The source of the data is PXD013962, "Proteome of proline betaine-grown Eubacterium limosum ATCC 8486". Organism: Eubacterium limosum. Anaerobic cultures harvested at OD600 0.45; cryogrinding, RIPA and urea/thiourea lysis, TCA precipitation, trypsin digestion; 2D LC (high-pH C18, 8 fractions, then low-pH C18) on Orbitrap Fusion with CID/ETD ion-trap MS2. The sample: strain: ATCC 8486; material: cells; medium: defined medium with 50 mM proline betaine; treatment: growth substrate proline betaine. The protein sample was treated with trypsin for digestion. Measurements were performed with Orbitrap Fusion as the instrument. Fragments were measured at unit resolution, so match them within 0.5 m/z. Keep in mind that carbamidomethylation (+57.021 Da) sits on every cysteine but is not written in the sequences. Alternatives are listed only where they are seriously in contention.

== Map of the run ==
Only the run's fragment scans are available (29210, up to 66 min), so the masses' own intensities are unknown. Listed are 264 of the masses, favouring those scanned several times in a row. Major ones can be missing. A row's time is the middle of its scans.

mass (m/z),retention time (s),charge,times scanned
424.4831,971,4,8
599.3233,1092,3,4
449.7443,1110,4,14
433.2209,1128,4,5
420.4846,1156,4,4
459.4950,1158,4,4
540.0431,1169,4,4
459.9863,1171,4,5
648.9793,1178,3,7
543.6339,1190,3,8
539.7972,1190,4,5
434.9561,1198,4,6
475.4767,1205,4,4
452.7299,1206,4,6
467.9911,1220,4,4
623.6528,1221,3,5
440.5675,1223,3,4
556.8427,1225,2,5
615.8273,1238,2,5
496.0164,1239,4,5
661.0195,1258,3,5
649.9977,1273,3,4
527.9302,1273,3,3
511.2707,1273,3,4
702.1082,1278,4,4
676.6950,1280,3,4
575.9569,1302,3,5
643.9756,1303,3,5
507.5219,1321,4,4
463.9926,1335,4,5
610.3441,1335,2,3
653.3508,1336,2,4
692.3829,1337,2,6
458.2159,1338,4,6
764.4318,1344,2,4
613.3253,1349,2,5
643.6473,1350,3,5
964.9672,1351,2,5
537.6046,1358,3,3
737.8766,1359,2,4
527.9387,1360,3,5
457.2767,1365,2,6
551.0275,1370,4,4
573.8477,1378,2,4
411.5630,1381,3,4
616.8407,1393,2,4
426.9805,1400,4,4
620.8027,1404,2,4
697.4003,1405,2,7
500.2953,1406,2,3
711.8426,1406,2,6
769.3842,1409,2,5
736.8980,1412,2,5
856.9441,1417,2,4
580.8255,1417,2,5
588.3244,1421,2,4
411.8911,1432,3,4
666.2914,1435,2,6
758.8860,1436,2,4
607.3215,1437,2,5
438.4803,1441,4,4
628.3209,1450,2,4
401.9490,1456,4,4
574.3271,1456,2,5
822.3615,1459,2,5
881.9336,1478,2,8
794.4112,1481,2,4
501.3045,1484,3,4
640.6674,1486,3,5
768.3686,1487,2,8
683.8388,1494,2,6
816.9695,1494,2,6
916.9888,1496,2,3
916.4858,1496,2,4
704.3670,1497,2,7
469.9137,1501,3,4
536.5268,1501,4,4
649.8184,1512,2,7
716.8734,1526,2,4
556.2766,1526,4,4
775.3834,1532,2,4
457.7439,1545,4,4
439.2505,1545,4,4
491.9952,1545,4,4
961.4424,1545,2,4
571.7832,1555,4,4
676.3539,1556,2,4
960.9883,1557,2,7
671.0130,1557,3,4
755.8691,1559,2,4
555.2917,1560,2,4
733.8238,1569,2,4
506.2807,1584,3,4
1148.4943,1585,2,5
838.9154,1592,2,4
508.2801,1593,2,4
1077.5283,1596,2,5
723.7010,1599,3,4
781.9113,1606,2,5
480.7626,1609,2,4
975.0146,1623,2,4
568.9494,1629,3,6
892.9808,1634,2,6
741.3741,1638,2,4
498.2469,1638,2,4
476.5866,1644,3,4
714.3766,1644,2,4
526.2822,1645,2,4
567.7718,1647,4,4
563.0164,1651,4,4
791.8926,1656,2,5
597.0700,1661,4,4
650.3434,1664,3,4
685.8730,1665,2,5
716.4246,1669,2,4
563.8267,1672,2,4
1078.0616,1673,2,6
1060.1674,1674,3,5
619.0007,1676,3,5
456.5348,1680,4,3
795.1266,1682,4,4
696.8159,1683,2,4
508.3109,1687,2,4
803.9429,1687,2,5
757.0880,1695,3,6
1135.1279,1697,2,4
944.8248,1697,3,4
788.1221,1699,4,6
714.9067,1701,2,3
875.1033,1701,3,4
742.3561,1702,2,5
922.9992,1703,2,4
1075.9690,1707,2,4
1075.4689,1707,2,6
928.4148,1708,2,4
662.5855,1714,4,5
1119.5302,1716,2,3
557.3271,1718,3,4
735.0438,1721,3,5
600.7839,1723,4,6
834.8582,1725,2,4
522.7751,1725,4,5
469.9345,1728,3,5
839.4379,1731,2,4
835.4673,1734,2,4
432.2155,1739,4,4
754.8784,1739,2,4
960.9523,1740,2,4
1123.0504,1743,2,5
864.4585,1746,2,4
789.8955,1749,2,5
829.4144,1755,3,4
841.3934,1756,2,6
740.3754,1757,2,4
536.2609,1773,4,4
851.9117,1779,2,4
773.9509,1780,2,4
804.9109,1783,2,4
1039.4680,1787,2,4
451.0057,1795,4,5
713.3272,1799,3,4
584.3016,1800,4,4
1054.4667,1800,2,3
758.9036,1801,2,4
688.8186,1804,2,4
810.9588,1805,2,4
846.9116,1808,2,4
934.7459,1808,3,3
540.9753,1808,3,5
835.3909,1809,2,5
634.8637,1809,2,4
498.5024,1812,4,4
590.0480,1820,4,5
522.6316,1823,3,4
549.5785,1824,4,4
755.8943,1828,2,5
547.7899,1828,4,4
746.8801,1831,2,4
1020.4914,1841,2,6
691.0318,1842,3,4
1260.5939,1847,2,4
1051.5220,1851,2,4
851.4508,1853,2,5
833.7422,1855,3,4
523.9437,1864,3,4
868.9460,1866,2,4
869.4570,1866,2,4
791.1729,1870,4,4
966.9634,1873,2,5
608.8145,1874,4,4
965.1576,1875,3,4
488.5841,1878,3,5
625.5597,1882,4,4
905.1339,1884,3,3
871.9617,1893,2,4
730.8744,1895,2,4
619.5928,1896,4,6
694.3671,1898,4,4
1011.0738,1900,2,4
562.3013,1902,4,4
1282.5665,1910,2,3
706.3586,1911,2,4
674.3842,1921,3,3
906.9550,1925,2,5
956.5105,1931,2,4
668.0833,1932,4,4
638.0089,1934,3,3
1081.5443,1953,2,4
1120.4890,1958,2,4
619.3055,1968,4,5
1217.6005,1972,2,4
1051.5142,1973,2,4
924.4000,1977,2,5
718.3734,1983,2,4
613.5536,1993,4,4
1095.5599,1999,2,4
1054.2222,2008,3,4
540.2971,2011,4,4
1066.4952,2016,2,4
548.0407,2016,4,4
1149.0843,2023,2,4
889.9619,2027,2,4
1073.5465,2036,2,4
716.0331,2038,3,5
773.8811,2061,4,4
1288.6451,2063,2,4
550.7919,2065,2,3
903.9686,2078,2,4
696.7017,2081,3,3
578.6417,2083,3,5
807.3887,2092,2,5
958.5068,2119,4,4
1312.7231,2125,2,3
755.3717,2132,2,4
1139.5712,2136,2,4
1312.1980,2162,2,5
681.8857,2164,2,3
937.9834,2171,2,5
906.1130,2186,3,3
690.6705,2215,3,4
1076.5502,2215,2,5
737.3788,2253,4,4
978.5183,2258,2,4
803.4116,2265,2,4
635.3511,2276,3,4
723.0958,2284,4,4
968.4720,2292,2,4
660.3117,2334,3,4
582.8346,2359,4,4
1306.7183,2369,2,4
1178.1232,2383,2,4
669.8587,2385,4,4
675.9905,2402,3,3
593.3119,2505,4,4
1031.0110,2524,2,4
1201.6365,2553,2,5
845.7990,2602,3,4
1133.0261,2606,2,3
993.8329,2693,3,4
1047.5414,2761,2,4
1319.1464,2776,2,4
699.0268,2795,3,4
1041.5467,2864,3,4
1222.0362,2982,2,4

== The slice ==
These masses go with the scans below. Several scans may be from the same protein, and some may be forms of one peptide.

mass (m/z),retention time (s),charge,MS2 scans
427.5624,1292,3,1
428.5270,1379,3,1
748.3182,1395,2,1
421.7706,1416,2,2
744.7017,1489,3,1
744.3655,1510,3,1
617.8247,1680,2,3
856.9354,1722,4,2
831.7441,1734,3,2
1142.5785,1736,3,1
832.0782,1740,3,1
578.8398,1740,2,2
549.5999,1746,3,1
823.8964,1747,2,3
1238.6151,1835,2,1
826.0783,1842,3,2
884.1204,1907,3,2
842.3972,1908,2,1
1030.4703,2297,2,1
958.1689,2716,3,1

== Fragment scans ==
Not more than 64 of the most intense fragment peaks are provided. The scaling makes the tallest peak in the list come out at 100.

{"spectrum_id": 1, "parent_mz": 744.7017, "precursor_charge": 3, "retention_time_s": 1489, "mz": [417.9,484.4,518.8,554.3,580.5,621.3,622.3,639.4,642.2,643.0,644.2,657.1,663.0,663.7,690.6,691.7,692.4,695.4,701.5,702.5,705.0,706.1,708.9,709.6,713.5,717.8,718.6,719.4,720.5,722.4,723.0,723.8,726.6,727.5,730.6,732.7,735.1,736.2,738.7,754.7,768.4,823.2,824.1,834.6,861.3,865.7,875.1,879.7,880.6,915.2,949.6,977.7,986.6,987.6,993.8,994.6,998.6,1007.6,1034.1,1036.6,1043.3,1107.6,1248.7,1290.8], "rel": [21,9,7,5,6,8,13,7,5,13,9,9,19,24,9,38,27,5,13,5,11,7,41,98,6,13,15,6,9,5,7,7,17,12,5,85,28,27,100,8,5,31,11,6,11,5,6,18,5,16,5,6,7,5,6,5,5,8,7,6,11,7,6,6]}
Likeliest peptide: EN[Deamidated]GTALHVMGLASDGGVHSHLK via the M+1 peak
How sure: probable
Ion assignments: 484.4 y4; 621.3 y5; 720.5 y6; 834.6 y8; 417.9 y8²⁺; 949.6 y9; 1036.6 y10; 518.8 y10²⁺; 1107.6 y11; 639.4 y13²⁺; 705.0 y14²⁺; 754.7 y15²⁺; 823.2 y16²⁺; 879.7 y17²⁺; 915.2 y18²⁺; 663.0 y20³⁺; 701.5 y21³⁺; 986.6 b20²⁺; 1043.3 b21²⁺ or y21-NH3²⁺; 738.7 precursor-H2O³⁺

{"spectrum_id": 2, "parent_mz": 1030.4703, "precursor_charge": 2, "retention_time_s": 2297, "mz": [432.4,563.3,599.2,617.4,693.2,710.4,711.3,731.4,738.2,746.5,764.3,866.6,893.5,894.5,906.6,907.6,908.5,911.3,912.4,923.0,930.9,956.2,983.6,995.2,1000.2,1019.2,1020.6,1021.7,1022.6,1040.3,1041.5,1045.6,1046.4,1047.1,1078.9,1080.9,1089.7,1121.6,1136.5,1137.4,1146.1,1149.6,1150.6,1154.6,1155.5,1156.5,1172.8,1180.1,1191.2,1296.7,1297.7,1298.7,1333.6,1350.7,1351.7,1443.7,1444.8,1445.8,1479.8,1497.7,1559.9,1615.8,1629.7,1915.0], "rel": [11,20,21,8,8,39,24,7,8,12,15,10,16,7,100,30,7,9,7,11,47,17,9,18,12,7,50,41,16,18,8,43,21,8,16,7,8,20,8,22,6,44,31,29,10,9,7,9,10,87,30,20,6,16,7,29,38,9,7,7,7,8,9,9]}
Likeliest peptide: SIEDGDFFENPVFMDGIK
How sure: confident
Ion assignments: 432.4 y4; 563.3 y5; 710.4 y6; 906.6 y8; 1020.6 y9; 1149.6 y10; 1296.7 y11; 1443.7 y12; 1615.8 y14; 617.4 b6; 764.3 b7; 911.3 b8; 1040.3 b9; 1154.6 b10; 1350.7 b12; 1497.7 b13; 599.2 b6-H2O; 746.5 b7-H2O; 893.5 b8-H2O; 1136.5 b10-H2O; 1137.4 b10-NH3; 1333.6 b12-NH3; 1479.8 b13-H2O; 711.3 y6+i; 894.5 b8-H2O+i; 907.6 y8+i; 912.4 b8+i; 1041.5 b9+i; 1150.6 y10+i; 1155.5 b10+i; 1297.7 y11+i; 1351.7 b12+i

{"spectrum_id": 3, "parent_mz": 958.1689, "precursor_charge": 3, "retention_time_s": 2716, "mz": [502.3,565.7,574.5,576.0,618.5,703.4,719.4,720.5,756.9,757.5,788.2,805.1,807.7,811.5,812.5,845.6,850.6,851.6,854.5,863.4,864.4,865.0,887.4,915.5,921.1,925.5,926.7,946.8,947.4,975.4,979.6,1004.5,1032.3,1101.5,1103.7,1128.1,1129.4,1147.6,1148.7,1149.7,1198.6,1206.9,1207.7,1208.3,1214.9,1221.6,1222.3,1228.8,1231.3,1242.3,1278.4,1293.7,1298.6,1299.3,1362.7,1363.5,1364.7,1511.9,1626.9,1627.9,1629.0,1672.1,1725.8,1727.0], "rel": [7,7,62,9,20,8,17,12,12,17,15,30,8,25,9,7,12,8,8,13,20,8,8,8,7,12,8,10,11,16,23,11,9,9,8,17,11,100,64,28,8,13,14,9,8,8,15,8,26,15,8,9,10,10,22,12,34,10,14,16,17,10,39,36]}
Likeliest peptide: LADISPTILDLLDMDVPAEMTGTSLIK
How sure: probable
Ion assignments: 618.5 y6; 719.4 y7; 850.6 y8; 979.6 y9; 1147.6 y11; 574.5 y11²⁺; 975.4 y18²⁺; 811.5 b8; 1511.9 b14; 1626.9 b15; 1725.8 b16; 863.4 b16²⁺; 947.4 b18²⁺; 1128.1 b21²⁺; 1228.8 y12-H2O; 1278.4 y24-H2O²⁺; 1362.7 b13-H2O; 854.5 b16-H2O²⁺; 812.5 b8+i; 851.6 y8+i; 1148.7 y11+i; 1627.9 b15+i

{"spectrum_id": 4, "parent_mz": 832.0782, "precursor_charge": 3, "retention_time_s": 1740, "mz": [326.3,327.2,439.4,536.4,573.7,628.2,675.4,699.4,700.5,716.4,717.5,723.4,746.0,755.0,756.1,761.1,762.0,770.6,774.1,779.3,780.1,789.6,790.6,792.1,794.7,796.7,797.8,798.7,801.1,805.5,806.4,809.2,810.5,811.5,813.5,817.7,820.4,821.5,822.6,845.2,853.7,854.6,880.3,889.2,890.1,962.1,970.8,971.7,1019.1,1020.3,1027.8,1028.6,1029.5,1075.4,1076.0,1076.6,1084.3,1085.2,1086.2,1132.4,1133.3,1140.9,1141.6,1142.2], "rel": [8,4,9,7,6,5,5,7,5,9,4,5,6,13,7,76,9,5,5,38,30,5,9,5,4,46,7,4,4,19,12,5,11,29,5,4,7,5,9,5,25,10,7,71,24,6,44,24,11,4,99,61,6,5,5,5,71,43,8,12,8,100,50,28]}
Likeliest peptide: VIILNYANTDM[Oxidation]VGHTGVMEAAEK via the M+2 peak
How sure: possible
Competing matches: VIILNYANTDMVGHTGVM[Oxidation]EAAEK via the M+2 peak - unlikely
Ion assignments, taking the likeliest candidate: 746.0 y14²⁺; 796.7 y15²⁺; 853.7 y16²⁺; 889.2 y17²⁺; 970.8 y18²⁺; 1027.8 y19²⁺; 1084.3 y20²⁺; 1140.9 y21²⁺; 761.1 y21³⁺; 326.3 b3; 439.4 b4; 716.4 b6; 779.3 b14²⁺; 536.4 b5-NH3; 699.4 b6-NH3; 717.5 b6+i

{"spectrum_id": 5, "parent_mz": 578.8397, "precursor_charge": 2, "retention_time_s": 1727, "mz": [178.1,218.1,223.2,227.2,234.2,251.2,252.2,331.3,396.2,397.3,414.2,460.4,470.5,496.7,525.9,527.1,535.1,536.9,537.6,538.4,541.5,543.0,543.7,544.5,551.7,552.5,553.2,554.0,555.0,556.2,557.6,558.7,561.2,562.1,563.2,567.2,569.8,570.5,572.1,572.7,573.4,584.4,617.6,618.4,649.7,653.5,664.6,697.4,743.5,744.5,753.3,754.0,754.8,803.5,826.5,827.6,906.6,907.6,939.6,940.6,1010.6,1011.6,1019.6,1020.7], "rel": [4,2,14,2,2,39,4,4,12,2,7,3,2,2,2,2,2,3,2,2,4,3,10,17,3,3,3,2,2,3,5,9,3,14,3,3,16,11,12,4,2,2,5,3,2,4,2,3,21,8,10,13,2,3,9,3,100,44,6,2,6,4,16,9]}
Likeliest peptide: HLYGLLELAK
How sure: confident
Ion assignments: 218.1 y2; 331.3 y3; 460.4 y4; 573.4 y5; 743.5 y7; 906.6 y8; 1019.6 y9; 251.2 b2; 584.4 b5; 697.4 b6; 826.5 b7; 939.6 b8; 1010.6 b9; 396.2 b3-H2O; 223.2 a2; 569.8 precursor-H2O²⁺; 744.5 y7+i; 827.6 b7+i; 907.6 y8+i; 940.6 b8+i; 1011.6 b9+i; 1020.7 y9+i

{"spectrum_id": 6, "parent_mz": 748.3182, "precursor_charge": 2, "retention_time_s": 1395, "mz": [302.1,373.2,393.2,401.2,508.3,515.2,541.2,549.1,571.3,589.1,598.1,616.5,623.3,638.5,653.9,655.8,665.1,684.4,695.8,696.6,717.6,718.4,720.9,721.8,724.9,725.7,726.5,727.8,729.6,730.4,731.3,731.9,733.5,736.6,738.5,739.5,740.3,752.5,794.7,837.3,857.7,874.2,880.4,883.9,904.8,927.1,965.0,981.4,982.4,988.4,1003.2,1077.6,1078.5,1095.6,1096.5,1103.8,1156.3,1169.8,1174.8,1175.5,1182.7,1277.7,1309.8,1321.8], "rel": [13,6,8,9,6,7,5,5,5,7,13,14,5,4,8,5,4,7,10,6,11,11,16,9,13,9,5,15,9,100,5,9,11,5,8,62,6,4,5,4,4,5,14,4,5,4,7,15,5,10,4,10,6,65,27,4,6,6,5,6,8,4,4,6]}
Likeliest peptide: DADVNTQEDDAFR
How sure: confident
Ion assignments: 393.2 y3; 508.3 y4; 623.3 y5; 880.4 y7; 981.4 y8; 1095.6 y9; 302.1 b3; 401.2 b4; 515.2 b5; 988.4 b9; 373.2 a4; 598.1 y10²⁺ or b6-H2O; 739.5 precursor-H2O²⁺; 982.4 y8+i; 1096.5 y9+i

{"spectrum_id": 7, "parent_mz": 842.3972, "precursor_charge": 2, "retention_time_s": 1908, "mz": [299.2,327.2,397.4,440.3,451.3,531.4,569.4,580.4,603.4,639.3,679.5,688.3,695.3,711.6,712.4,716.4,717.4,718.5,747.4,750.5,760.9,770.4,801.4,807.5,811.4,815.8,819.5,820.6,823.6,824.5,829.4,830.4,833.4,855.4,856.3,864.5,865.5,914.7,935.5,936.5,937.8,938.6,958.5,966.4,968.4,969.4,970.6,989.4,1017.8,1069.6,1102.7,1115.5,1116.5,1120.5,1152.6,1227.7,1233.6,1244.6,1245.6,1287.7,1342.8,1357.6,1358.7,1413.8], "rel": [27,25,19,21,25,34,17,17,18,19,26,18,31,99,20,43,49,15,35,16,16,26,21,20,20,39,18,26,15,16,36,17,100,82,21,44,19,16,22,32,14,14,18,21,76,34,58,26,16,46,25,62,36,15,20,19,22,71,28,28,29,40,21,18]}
Likeliest peptide: GNVADSAVEAMELSYK
How sure: confident
Ion assignments: 397.4 y3; 639.3 y5; 770.4 y6; 970.6 y8; 1069.6 y9; 1227.7 y11; 1342.8 y12; 1413.8 y13; 914.7 b10; 1287.7 b13; 824.5 y7-NH3; 440.3 b5-NH3; 833.4 precursor-H2O²⁺

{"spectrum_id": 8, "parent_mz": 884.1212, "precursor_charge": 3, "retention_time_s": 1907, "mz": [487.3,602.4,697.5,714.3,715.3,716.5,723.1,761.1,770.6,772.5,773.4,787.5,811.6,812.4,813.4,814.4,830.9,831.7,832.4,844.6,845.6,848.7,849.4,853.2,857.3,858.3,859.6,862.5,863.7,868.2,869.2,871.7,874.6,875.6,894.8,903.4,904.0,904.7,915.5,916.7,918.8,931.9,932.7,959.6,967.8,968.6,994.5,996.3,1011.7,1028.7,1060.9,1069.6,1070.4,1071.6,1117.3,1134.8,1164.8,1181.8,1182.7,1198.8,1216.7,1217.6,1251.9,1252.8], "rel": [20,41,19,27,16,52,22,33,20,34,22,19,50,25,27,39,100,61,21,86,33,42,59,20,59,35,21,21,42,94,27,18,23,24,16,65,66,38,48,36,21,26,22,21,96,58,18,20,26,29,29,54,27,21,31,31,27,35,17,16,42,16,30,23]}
Likeliest peptide: KPWTAHTTNPVECVIAGAGEIELR via the M+1 peak
How sure: probable
Ion assignments: 716.5 y6; 787.5 y7; 844.6 y8; 915.5 y9; 1028.7 y10; 1134.8 b10; 811.6 b14²⁺; 868.2 b15²⁺; 903.4 b16²⁺; 931.9 b17²⁺; 967.8 b18²⁺; 996.3 b19²⁺; 1117.3 b21²⁺; 1181.8 b22²⁺; 845.6 y8+i; 916.7 y9+i

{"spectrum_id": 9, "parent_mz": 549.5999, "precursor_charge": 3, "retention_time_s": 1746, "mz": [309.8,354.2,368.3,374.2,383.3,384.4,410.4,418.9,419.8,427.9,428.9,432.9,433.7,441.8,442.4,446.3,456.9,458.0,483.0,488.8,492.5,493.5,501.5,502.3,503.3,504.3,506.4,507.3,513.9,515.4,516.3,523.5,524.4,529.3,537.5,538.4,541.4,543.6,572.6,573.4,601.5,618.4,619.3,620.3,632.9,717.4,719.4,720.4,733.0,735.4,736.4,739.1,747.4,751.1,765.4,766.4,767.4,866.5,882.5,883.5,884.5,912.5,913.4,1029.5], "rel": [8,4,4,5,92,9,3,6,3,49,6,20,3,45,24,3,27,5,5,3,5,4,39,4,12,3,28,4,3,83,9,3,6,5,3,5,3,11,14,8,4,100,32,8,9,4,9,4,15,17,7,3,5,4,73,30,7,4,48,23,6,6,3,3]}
Likeliest peptide: YAHVTYFFN[Deamidated]GGLEK
How sure: probable
Ion assignments: 446.3 y4; 503.3 y5; 618.4 y6; 765.4 y7; 383.3 y7²⁺; 912.5 y8; 456.9 y8²⁺; 538.4 y9²⁺; 735.4 b6; 882.5 b7; 441.8 b7²⁺; 1029.5 b8; 515.4 b8²⁺; 572.6 b9²⁺; 751.1 b13²⁺; 747.4 y7-H2O; 354.2 b3-H2O; 717.4 b6-H2O; 432.9 b7-H2O²⁺; 506.4 b8-H2O²⁺; 543.6 precursor-H2O³⁺; 504.3 y5+i; 619.3 y6+i; 736.4 b6+i; 766.4 y7+i; 883.5 b7+i; 913.4 y8+i

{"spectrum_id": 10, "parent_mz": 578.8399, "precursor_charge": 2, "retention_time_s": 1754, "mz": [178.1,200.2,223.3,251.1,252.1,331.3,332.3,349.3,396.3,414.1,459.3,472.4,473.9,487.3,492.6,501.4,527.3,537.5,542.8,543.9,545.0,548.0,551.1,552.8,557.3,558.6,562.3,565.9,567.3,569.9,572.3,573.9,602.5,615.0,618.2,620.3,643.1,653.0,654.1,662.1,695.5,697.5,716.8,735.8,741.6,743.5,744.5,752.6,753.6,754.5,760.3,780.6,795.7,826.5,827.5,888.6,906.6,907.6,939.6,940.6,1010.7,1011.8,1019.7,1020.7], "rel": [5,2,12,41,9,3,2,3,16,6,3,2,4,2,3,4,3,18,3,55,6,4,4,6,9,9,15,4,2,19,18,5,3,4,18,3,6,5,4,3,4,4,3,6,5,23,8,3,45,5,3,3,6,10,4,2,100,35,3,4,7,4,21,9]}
The same precursor as scan 5 and at about the same time. Shared peaks include that scan's b6, b7, b8, b9, y3, y7, y8 and y9.
Likeliest peptide: HLYGLLELAK
How sure: confident
Ion assignments: 331.3 y3; 743.5 y7; 906.6 y8; 1019.7 y9; 251.1 b2; 697.5 b6; 826.5 b7; 939.6 b8; 1010.7 b9; 200.2 y2-H2O; 888.6 y8-H2O; 396.3 b3-H2O; 223.3 a2; 569.9 precursor-H2O²⁺; 744.5 y7+i; 827.5 b7+i; 907.6 y8+i; 1011.8 b9+i; 1020.7 y9+i

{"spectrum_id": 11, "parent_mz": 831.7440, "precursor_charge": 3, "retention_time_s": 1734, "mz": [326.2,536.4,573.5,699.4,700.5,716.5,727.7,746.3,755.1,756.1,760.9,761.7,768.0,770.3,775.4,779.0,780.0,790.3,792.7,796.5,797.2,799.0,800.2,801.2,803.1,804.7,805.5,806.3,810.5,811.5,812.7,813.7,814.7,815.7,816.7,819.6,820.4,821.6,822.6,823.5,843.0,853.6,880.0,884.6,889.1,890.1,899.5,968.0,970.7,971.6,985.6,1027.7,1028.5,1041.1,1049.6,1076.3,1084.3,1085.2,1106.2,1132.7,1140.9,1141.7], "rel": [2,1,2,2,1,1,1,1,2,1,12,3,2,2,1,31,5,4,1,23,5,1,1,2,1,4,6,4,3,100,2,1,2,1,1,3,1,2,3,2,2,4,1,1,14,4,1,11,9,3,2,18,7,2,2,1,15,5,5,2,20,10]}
Likeliest peptide: VIILNYANTDMVGHTGVM[Oxidation]EAAEK via the M+1 peak
How sure: probable
Competing matches: VIILNYANTDM[Oxidation]VGHTGVMEAAEK via the M+1 peak - unlikely
Ion assignments, taking the likeliest candidate: 573.5 y11²⁺; 796.5 y15²⁺; 853.6 y16²⁺; 889.1 y17²⁺; 970.7 y18²⁺; 1027.7 y19²⁺; 1084.3 y20²⁺; 1140.9 y21²⁺; 760.9 y21³⁺; 326.2 b3; 699.4 b6-NH3

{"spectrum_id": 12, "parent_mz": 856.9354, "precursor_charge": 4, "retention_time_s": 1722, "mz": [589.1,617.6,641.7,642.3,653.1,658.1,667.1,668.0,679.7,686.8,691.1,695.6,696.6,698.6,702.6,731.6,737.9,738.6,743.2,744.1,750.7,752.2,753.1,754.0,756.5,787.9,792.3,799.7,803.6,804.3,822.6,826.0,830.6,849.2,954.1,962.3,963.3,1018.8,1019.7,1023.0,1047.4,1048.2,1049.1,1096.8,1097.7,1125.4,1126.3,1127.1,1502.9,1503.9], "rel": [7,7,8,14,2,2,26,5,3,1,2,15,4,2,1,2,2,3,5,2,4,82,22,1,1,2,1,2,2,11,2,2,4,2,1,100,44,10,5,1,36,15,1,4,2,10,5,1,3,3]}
Likeliest peptide: YPHTHIVASGLGVGLPEGQMGNSEVGHLNLGAGR
How sure: probable
Ion assignments: 962.3 y19²⁺; 641.7 y19³⁺; 1018.8 y20²⁺; 1047.4 y21²⁺; 1096.8 y22²⁺; 1125.4 y23²⁺; 589.1 b11²⁺; 617.6 b12²⁺; 667.1 b13²⁺; 1502.9 b15; 752.2 b15²⁺; 695.6 b14²⁺ or b21-H2O³⁺; 1503.9 b15+i

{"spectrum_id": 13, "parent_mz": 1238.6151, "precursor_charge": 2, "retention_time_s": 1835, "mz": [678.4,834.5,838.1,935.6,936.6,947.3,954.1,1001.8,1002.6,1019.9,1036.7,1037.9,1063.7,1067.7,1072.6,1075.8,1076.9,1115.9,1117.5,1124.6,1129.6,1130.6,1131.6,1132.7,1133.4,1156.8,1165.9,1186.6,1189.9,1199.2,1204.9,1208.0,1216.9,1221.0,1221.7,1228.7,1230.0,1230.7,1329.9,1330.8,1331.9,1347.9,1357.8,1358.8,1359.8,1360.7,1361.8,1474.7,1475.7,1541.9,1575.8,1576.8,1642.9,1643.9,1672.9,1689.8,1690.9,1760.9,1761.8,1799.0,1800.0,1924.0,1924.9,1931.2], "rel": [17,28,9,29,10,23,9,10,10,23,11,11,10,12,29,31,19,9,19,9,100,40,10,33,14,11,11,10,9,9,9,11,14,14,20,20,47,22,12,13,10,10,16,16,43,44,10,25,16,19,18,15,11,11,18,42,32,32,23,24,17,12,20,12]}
Likeliest peptide: VIILNYANTDMVGHTGVMEAAEK
How sure: confident
Ion assignments: 678.4 y6; 834.5 y8; 935.6 y9; 1072.6 y10; 1129.6 y11; 1228.7 y12; 1359.8 y13; 1474.7 y14; 1575.8 y15; 1689.8 y16; 1760.9 y17; 1924.0 y18; 1132.7 y21²⁺; 1347.9 b12; 1541.9 b14; 1642.9 b15; 1799.0 b17; 1165.9 b22²⁺; 1230.7 b11-H2O; 1329.9 b12-H2O; 1330.8 b12-NH3; 1230.0 precursor-H2O²⁺; 936.6 y9+i; 1130.6 y11+i; 1331.9 b12-NH3+i; 1360.7 y13+i; 1475.7 y14+i; 1576.8 y15+i; 1643.9 b15+i; 1690.9 y16+i; 1761.8 y17+i; 1800.0 b17+i

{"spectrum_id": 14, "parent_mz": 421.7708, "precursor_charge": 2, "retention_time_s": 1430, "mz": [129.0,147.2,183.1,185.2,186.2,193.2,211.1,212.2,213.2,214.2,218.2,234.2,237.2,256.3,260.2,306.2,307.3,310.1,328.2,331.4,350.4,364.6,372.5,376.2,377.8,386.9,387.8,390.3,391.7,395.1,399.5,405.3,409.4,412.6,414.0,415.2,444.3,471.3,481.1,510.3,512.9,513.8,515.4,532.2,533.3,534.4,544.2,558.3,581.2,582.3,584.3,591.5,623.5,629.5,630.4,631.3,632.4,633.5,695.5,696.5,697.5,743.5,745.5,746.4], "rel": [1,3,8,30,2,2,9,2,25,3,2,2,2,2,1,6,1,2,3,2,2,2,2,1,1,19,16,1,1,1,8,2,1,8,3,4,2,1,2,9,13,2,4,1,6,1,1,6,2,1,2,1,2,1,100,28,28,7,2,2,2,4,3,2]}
Likeliest peptide: VIDAILAK
How sure: confident
Ion assignments: 147.2 y1; 444.3 y4; 515.4 y5; 630.4 y6; 743.5 y7; 213.2 b2; 328.2 b3; 310.1 b3-H2O; 185.2 a2; 412.6 precursor-H2O²⁺; 631.3 y6+i

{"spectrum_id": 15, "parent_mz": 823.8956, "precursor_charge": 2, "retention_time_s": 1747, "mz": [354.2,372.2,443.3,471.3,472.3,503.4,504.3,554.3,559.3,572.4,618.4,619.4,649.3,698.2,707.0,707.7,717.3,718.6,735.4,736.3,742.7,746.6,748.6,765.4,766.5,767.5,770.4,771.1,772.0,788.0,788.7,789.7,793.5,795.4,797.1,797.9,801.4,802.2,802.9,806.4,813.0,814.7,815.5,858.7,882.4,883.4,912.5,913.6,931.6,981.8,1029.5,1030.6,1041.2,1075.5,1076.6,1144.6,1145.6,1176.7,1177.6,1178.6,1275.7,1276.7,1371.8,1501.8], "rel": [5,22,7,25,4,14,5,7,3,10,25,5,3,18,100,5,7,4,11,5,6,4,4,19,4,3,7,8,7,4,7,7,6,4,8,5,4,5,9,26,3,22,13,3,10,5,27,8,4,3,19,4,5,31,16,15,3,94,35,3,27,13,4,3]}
Same neutral mass as scan 9, in a different charge state and at about the same time. The peaks in common include scan 9's b6, b7, b8, y5, y6, y7 and y8.
Likeliest peptide: YAHVTYFFN[Deamidated]GGLEK
How sure: confident
Ion assignments: 503.4 y5; 618.4 y6; 765.4 y7; 912.5 y8; 1075.5 y9; 1176.7 y10; 1275.7 y11; 707.0 y12²⁺; 372.2 b3; 471.3 b4; 572.4 b5; 735.4 b6; 882.4 b7; 1029.5 b8; 1144.6 b9; 1371.8 b12; 354.2 b3-H2O; 554.3 b5-H2O; 717.3 b6-H2O; 443.3 a4; 472.3 b4+i; 504.3 y5+i; 619.4 y6+i; 736.3 b6+i; 766.5 y7+i; 883.4 b7+i; 913.6 y8+i; 1030.6 b8+i; 1076.6 y9+i; 1145.6 b9+i; 1177.6 y10+i; 1276.7 y11+i

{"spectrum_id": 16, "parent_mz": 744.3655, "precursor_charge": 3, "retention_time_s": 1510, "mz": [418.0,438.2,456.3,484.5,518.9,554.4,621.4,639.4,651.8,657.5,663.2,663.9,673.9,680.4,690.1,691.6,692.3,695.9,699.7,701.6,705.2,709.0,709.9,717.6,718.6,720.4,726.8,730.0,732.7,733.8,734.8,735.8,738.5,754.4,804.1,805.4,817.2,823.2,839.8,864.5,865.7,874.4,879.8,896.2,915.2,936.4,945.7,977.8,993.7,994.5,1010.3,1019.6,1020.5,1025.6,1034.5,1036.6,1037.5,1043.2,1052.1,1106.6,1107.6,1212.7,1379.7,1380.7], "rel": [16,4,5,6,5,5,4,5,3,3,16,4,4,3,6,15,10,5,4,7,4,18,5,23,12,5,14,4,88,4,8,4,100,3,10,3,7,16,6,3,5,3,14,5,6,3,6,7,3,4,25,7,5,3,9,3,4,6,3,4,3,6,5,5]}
Likeliest peptide: EN[Deamidated]GTALHVMGLASDGGVHSHLK
How sure: possible
Ion assignments: 484.5 y4; 621.4 y5; 720.4 y6; 418.0 y8²⁺; 1036.6 y10; 639.4 y13²⁺; 754.4 y15²⁺; 823.2 y16²⁺; 879.8 y17²⁺; 663.2 y20³⁺; 874.4 b18²⁺; 456.3 b5-H2O; 805.4 b8-H2O; 1379.7 b14-H2O; 1034.5 b21-NH3²⁺ or b21-H2O²⁺; 738.5 precursor-H2O³⁺

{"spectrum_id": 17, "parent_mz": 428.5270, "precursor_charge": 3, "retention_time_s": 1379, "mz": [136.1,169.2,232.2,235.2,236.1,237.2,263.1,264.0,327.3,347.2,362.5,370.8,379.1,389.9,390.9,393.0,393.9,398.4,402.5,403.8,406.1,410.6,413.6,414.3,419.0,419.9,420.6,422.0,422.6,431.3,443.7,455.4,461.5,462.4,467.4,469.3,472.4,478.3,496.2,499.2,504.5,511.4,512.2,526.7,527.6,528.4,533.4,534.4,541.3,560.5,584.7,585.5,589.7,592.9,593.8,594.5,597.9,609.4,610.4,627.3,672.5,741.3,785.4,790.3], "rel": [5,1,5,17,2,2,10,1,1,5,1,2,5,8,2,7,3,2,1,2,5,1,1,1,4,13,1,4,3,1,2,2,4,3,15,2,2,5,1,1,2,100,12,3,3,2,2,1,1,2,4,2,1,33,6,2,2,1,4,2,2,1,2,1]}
Likeliest peptide: VYVHCFMDGR
How sure: confident
Ion assignments: 232.2 y2; 347.2 y3; 478.3 y4; 785.4 y6; 511.4 y8²⁺; 592.9 y9²⁺; 263.1 b2; 403.8 b6²⁺; 526.7 b8²⁺; 235.2 a2; 389.9 y9-H2O³⁺ or y9-NH3³⁺; 136.1 imm. Y

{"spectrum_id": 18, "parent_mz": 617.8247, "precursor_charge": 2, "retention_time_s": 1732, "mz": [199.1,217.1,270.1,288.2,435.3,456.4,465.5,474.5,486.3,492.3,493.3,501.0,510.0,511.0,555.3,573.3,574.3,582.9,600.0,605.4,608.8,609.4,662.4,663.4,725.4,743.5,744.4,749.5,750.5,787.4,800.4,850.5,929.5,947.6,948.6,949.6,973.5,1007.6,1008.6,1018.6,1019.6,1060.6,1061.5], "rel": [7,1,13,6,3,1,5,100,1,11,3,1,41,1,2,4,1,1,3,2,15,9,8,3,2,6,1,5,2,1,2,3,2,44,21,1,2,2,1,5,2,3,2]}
Likeliest peptide: DTAPTSGLGFIR
How sure: confident
Ion assignments: 435.3 y3; 492.3 y4; 605.4 y5; 662.4 y6; 749.5 y7; 850.5 y8; 947.6 y9; 474.5 y9²⁺; 1018.6 y10; 510.0 y10²⁺; 217.1 b2; 573.3 b6; 743.5 b8; 800.4 b9; 1060.6 b11; 465.5 y9-H2O²⁺; 199.1 b2-H2O; 270.1 b3-H2O; 555.3 b6-H2O; 725.4 b8-H2O; 608.8 precursor-H2O²⁺; 493.3 y4+i; 574.3 b6+i; 663.4 y6+i; 744.4 b8+i; 750.5 y7+i; 948.6 y9+i; 1019.6 y10+i; 1061.5 b11+i

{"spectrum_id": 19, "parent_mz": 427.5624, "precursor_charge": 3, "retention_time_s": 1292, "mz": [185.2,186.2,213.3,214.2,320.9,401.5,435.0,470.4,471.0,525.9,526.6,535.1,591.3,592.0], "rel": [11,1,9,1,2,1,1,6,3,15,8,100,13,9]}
Likeliest peptide: VLEAIDSDKYK
How sure: confident
Ion assignments: 470.4 y8²⁺; 535.1 y9²⁺; 591.3 y10²⁺; 213.3 b2; 525.9 y9-H2O²⁺; 185.2 a2

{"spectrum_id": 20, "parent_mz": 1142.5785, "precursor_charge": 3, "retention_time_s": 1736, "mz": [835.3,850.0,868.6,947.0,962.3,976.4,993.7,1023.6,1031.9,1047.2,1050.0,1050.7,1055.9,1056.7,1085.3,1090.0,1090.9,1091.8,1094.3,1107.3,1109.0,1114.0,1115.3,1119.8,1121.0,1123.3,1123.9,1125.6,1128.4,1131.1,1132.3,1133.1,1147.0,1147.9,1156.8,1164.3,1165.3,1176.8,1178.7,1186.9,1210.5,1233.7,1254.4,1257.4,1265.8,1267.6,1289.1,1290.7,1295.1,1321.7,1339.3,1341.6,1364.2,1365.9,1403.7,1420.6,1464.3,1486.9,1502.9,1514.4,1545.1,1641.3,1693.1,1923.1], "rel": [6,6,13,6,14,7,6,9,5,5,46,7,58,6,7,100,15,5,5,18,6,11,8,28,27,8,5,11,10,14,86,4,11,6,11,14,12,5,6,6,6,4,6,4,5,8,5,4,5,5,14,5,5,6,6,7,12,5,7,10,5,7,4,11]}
Likeliest peptide: YPHTHIVASGLGVGLPEGQMGNSEVGHLNLGAGR via the M+1 peak
How sure: likely
Competing matches: YPHTHIVASGLGVGLPEGQMGN[Deamidated]SEVGHLNLGAGR - unlikely; YPHTHIVASGLGVGLPEGQ[Deamidated]MGNSEVGHLNLGAGR - unlikely
Ion assignments, taking the likeliest candidate: 993.7 y10; 1923.1 y19; 962.3 y19²⁺; 1047.2 y21²⁺; 1289.1 y27²⁺; 1514.4 y31²⁺; 1055.9 y32³⁺; 1233.7 b12; 1502.9 b15

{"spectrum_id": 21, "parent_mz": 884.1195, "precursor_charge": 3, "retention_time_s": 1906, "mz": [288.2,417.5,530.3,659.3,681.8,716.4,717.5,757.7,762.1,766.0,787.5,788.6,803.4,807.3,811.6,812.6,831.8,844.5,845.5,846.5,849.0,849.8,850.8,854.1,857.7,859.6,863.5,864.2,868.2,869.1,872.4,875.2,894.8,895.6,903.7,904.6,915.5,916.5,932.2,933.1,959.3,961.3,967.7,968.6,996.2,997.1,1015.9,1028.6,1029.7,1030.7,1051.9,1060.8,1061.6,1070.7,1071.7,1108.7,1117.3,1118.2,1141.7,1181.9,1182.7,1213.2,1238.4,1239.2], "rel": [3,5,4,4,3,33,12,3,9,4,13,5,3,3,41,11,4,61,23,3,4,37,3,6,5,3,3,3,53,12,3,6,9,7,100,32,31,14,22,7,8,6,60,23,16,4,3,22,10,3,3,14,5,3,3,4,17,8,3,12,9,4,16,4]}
Likeliest peptide: KPWTAHTTNPVECVIAGAGEIELR via the M+1 peak
How sure: confident
Ion assignments: 288.2 y2; 530.3 y4; 659.3 y5; 716.4 y6; 787.5 y7; 844.5 y8; 915.5 y9; 1028.6 y10; 864.2 y16²⁺; 681.8 b12²⁺; 762.1 b13²⁺; 811.6 b14²⁺; 868.2 b15²⁺; 903.7 b16²⁺; 932.2 b17²⁺; 967.7 b18²⁺; 996.2 b19²⁺; 1117.3 b21²⁺; 1181.9 b22²⁺; 1238.4 b23²⁺; 894.8 b16-H2O²⁺ or b16-NH3²⁺; 1060.8 b20²⁺ or y20-NH3²⁺; 717.5 y6+i; 788.6 y7+i; 845.5 y8+i; 916.5 y9+i; 1029.7 y10+i

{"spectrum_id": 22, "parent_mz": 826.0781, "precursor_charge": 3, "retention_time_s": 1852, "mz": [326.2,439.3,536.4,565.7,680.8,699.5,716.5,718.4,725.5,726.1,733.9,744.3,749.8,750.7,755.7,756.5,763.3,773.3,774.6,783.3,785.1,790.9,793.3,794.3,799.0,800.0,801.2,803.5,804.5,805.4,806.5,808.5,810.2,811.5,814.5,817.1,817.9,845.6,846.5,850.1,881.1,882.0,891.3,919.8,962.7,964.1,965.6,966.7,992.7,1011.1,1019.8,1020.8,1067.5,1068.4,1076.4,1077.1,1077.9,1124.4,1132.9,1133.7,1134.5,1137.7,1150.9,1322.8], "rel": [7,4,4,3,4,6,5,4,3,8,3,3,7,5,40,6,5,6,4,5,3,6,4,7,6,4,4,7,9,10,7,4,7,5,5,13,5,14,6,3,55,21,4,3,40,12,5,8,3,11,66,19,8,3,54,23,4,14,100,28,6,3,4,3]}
Likeliest peptide: VIILNYANTDMVGHTGVMEAAEK
How sure: confident
Ion assignments: 845.6 y16²⁺; 881.1 y17²⁺; 962.7 y18²⁺; 1019.8 y19²⁺; 1076.4 y20²⁺; 1132.9 y21²⁺; 755.7 y21³⁺; 326.2 b3; 439.3 b4; 716.5 b6; 965.6 b18²⁺; 536.4 b5-NH3; 699.5 b6-NH3; 1067.5 y20-NH3²⁺ or y20-H2O²⁺

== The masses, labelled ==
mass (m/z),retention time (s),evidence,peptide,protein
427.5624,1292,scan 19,VLEAIDSDKYK,gpmI
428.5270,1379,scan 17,VYVHCFMDGR,gpmI
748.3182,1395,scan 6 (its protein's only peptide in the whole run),DADVNTQEDDAFR,Uncharacterized protein (A0AAC9W3M5) (rests on one peptide)
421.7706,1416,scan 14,VIDAILAK,gpmI
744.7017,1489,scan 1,EN[Deamidated]GTALHVMGLASDGGVHSHLK via the M+1 peak,gpmI
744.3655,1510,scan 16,EN[Deamidated]GTALHVMGLASDGGVHSHLK (uncertain),"gpmI, if the peptide is right"
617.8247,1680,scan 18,DTAPTSGLGFIR,gpmI
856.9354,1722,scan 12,YPHTHIVASGLGVGLPEGQMGNSEVGHLNLGAGR,gpmI
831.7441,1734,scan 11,VIILNYANTDMVGHTGVM[Oxidation]EAAEK via the M+1 peak (site uncertain),gpmI
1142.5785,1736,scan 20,YPHTHIVASGLGVGLPEGQMGNSEVGHLNLGAGR via the M+1 peak (uncertain),"gpmI, if the peptide is right"
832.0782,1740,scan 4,VIILNYANTDM[Oxidation]VGHTGVMEAAEK via the M+2 peak (site uncertain),gpmI
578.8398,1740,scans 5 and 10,HLYGLLELAK,gpmI
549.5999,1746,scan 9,YAHVTYFFN[Deamidated]GGLEK,gpmI
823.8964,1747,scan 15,YAHVTYFFN[Deamidated]GGLEK,gpmI
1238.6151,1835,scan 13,VIILNYANTDMVGHTGVMEAAEK,gpmI
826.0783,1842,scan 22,VIILNYANTDMVGHTGVMEAAEK,gpmI
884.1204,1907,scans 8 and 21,KPWTAHTTNPVECVIAGAGEIELR via the M+1 peak,gpmI
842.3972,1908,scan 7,GNVADSAVEAMELSYK,gpmI
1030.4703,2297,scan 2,SIEDGDFFENPVFMDGIK,gpmI
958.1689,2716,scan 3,LADISPTILDLLDMDVPAEMTGTSLIK,gpmI

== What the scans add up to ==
- Scans 1, 2, 3, 4, 5, 7, 8, 9, 10, 11, 12, 13, 14, 15, 17, 18, 19, 21 and 22: 13 peptides of 2,3-bisphosphoglycerate-independent phosphoglycerate mutase (gpmI, A0AAC9QRA7). These scans cover residues 40-73, 85-102, 106-137, 144-165, 210-225, 334-347, 380-413, 425-432, 455-478 and 483-509 of its 510 residues. Scans 16 and 20 may belong here too.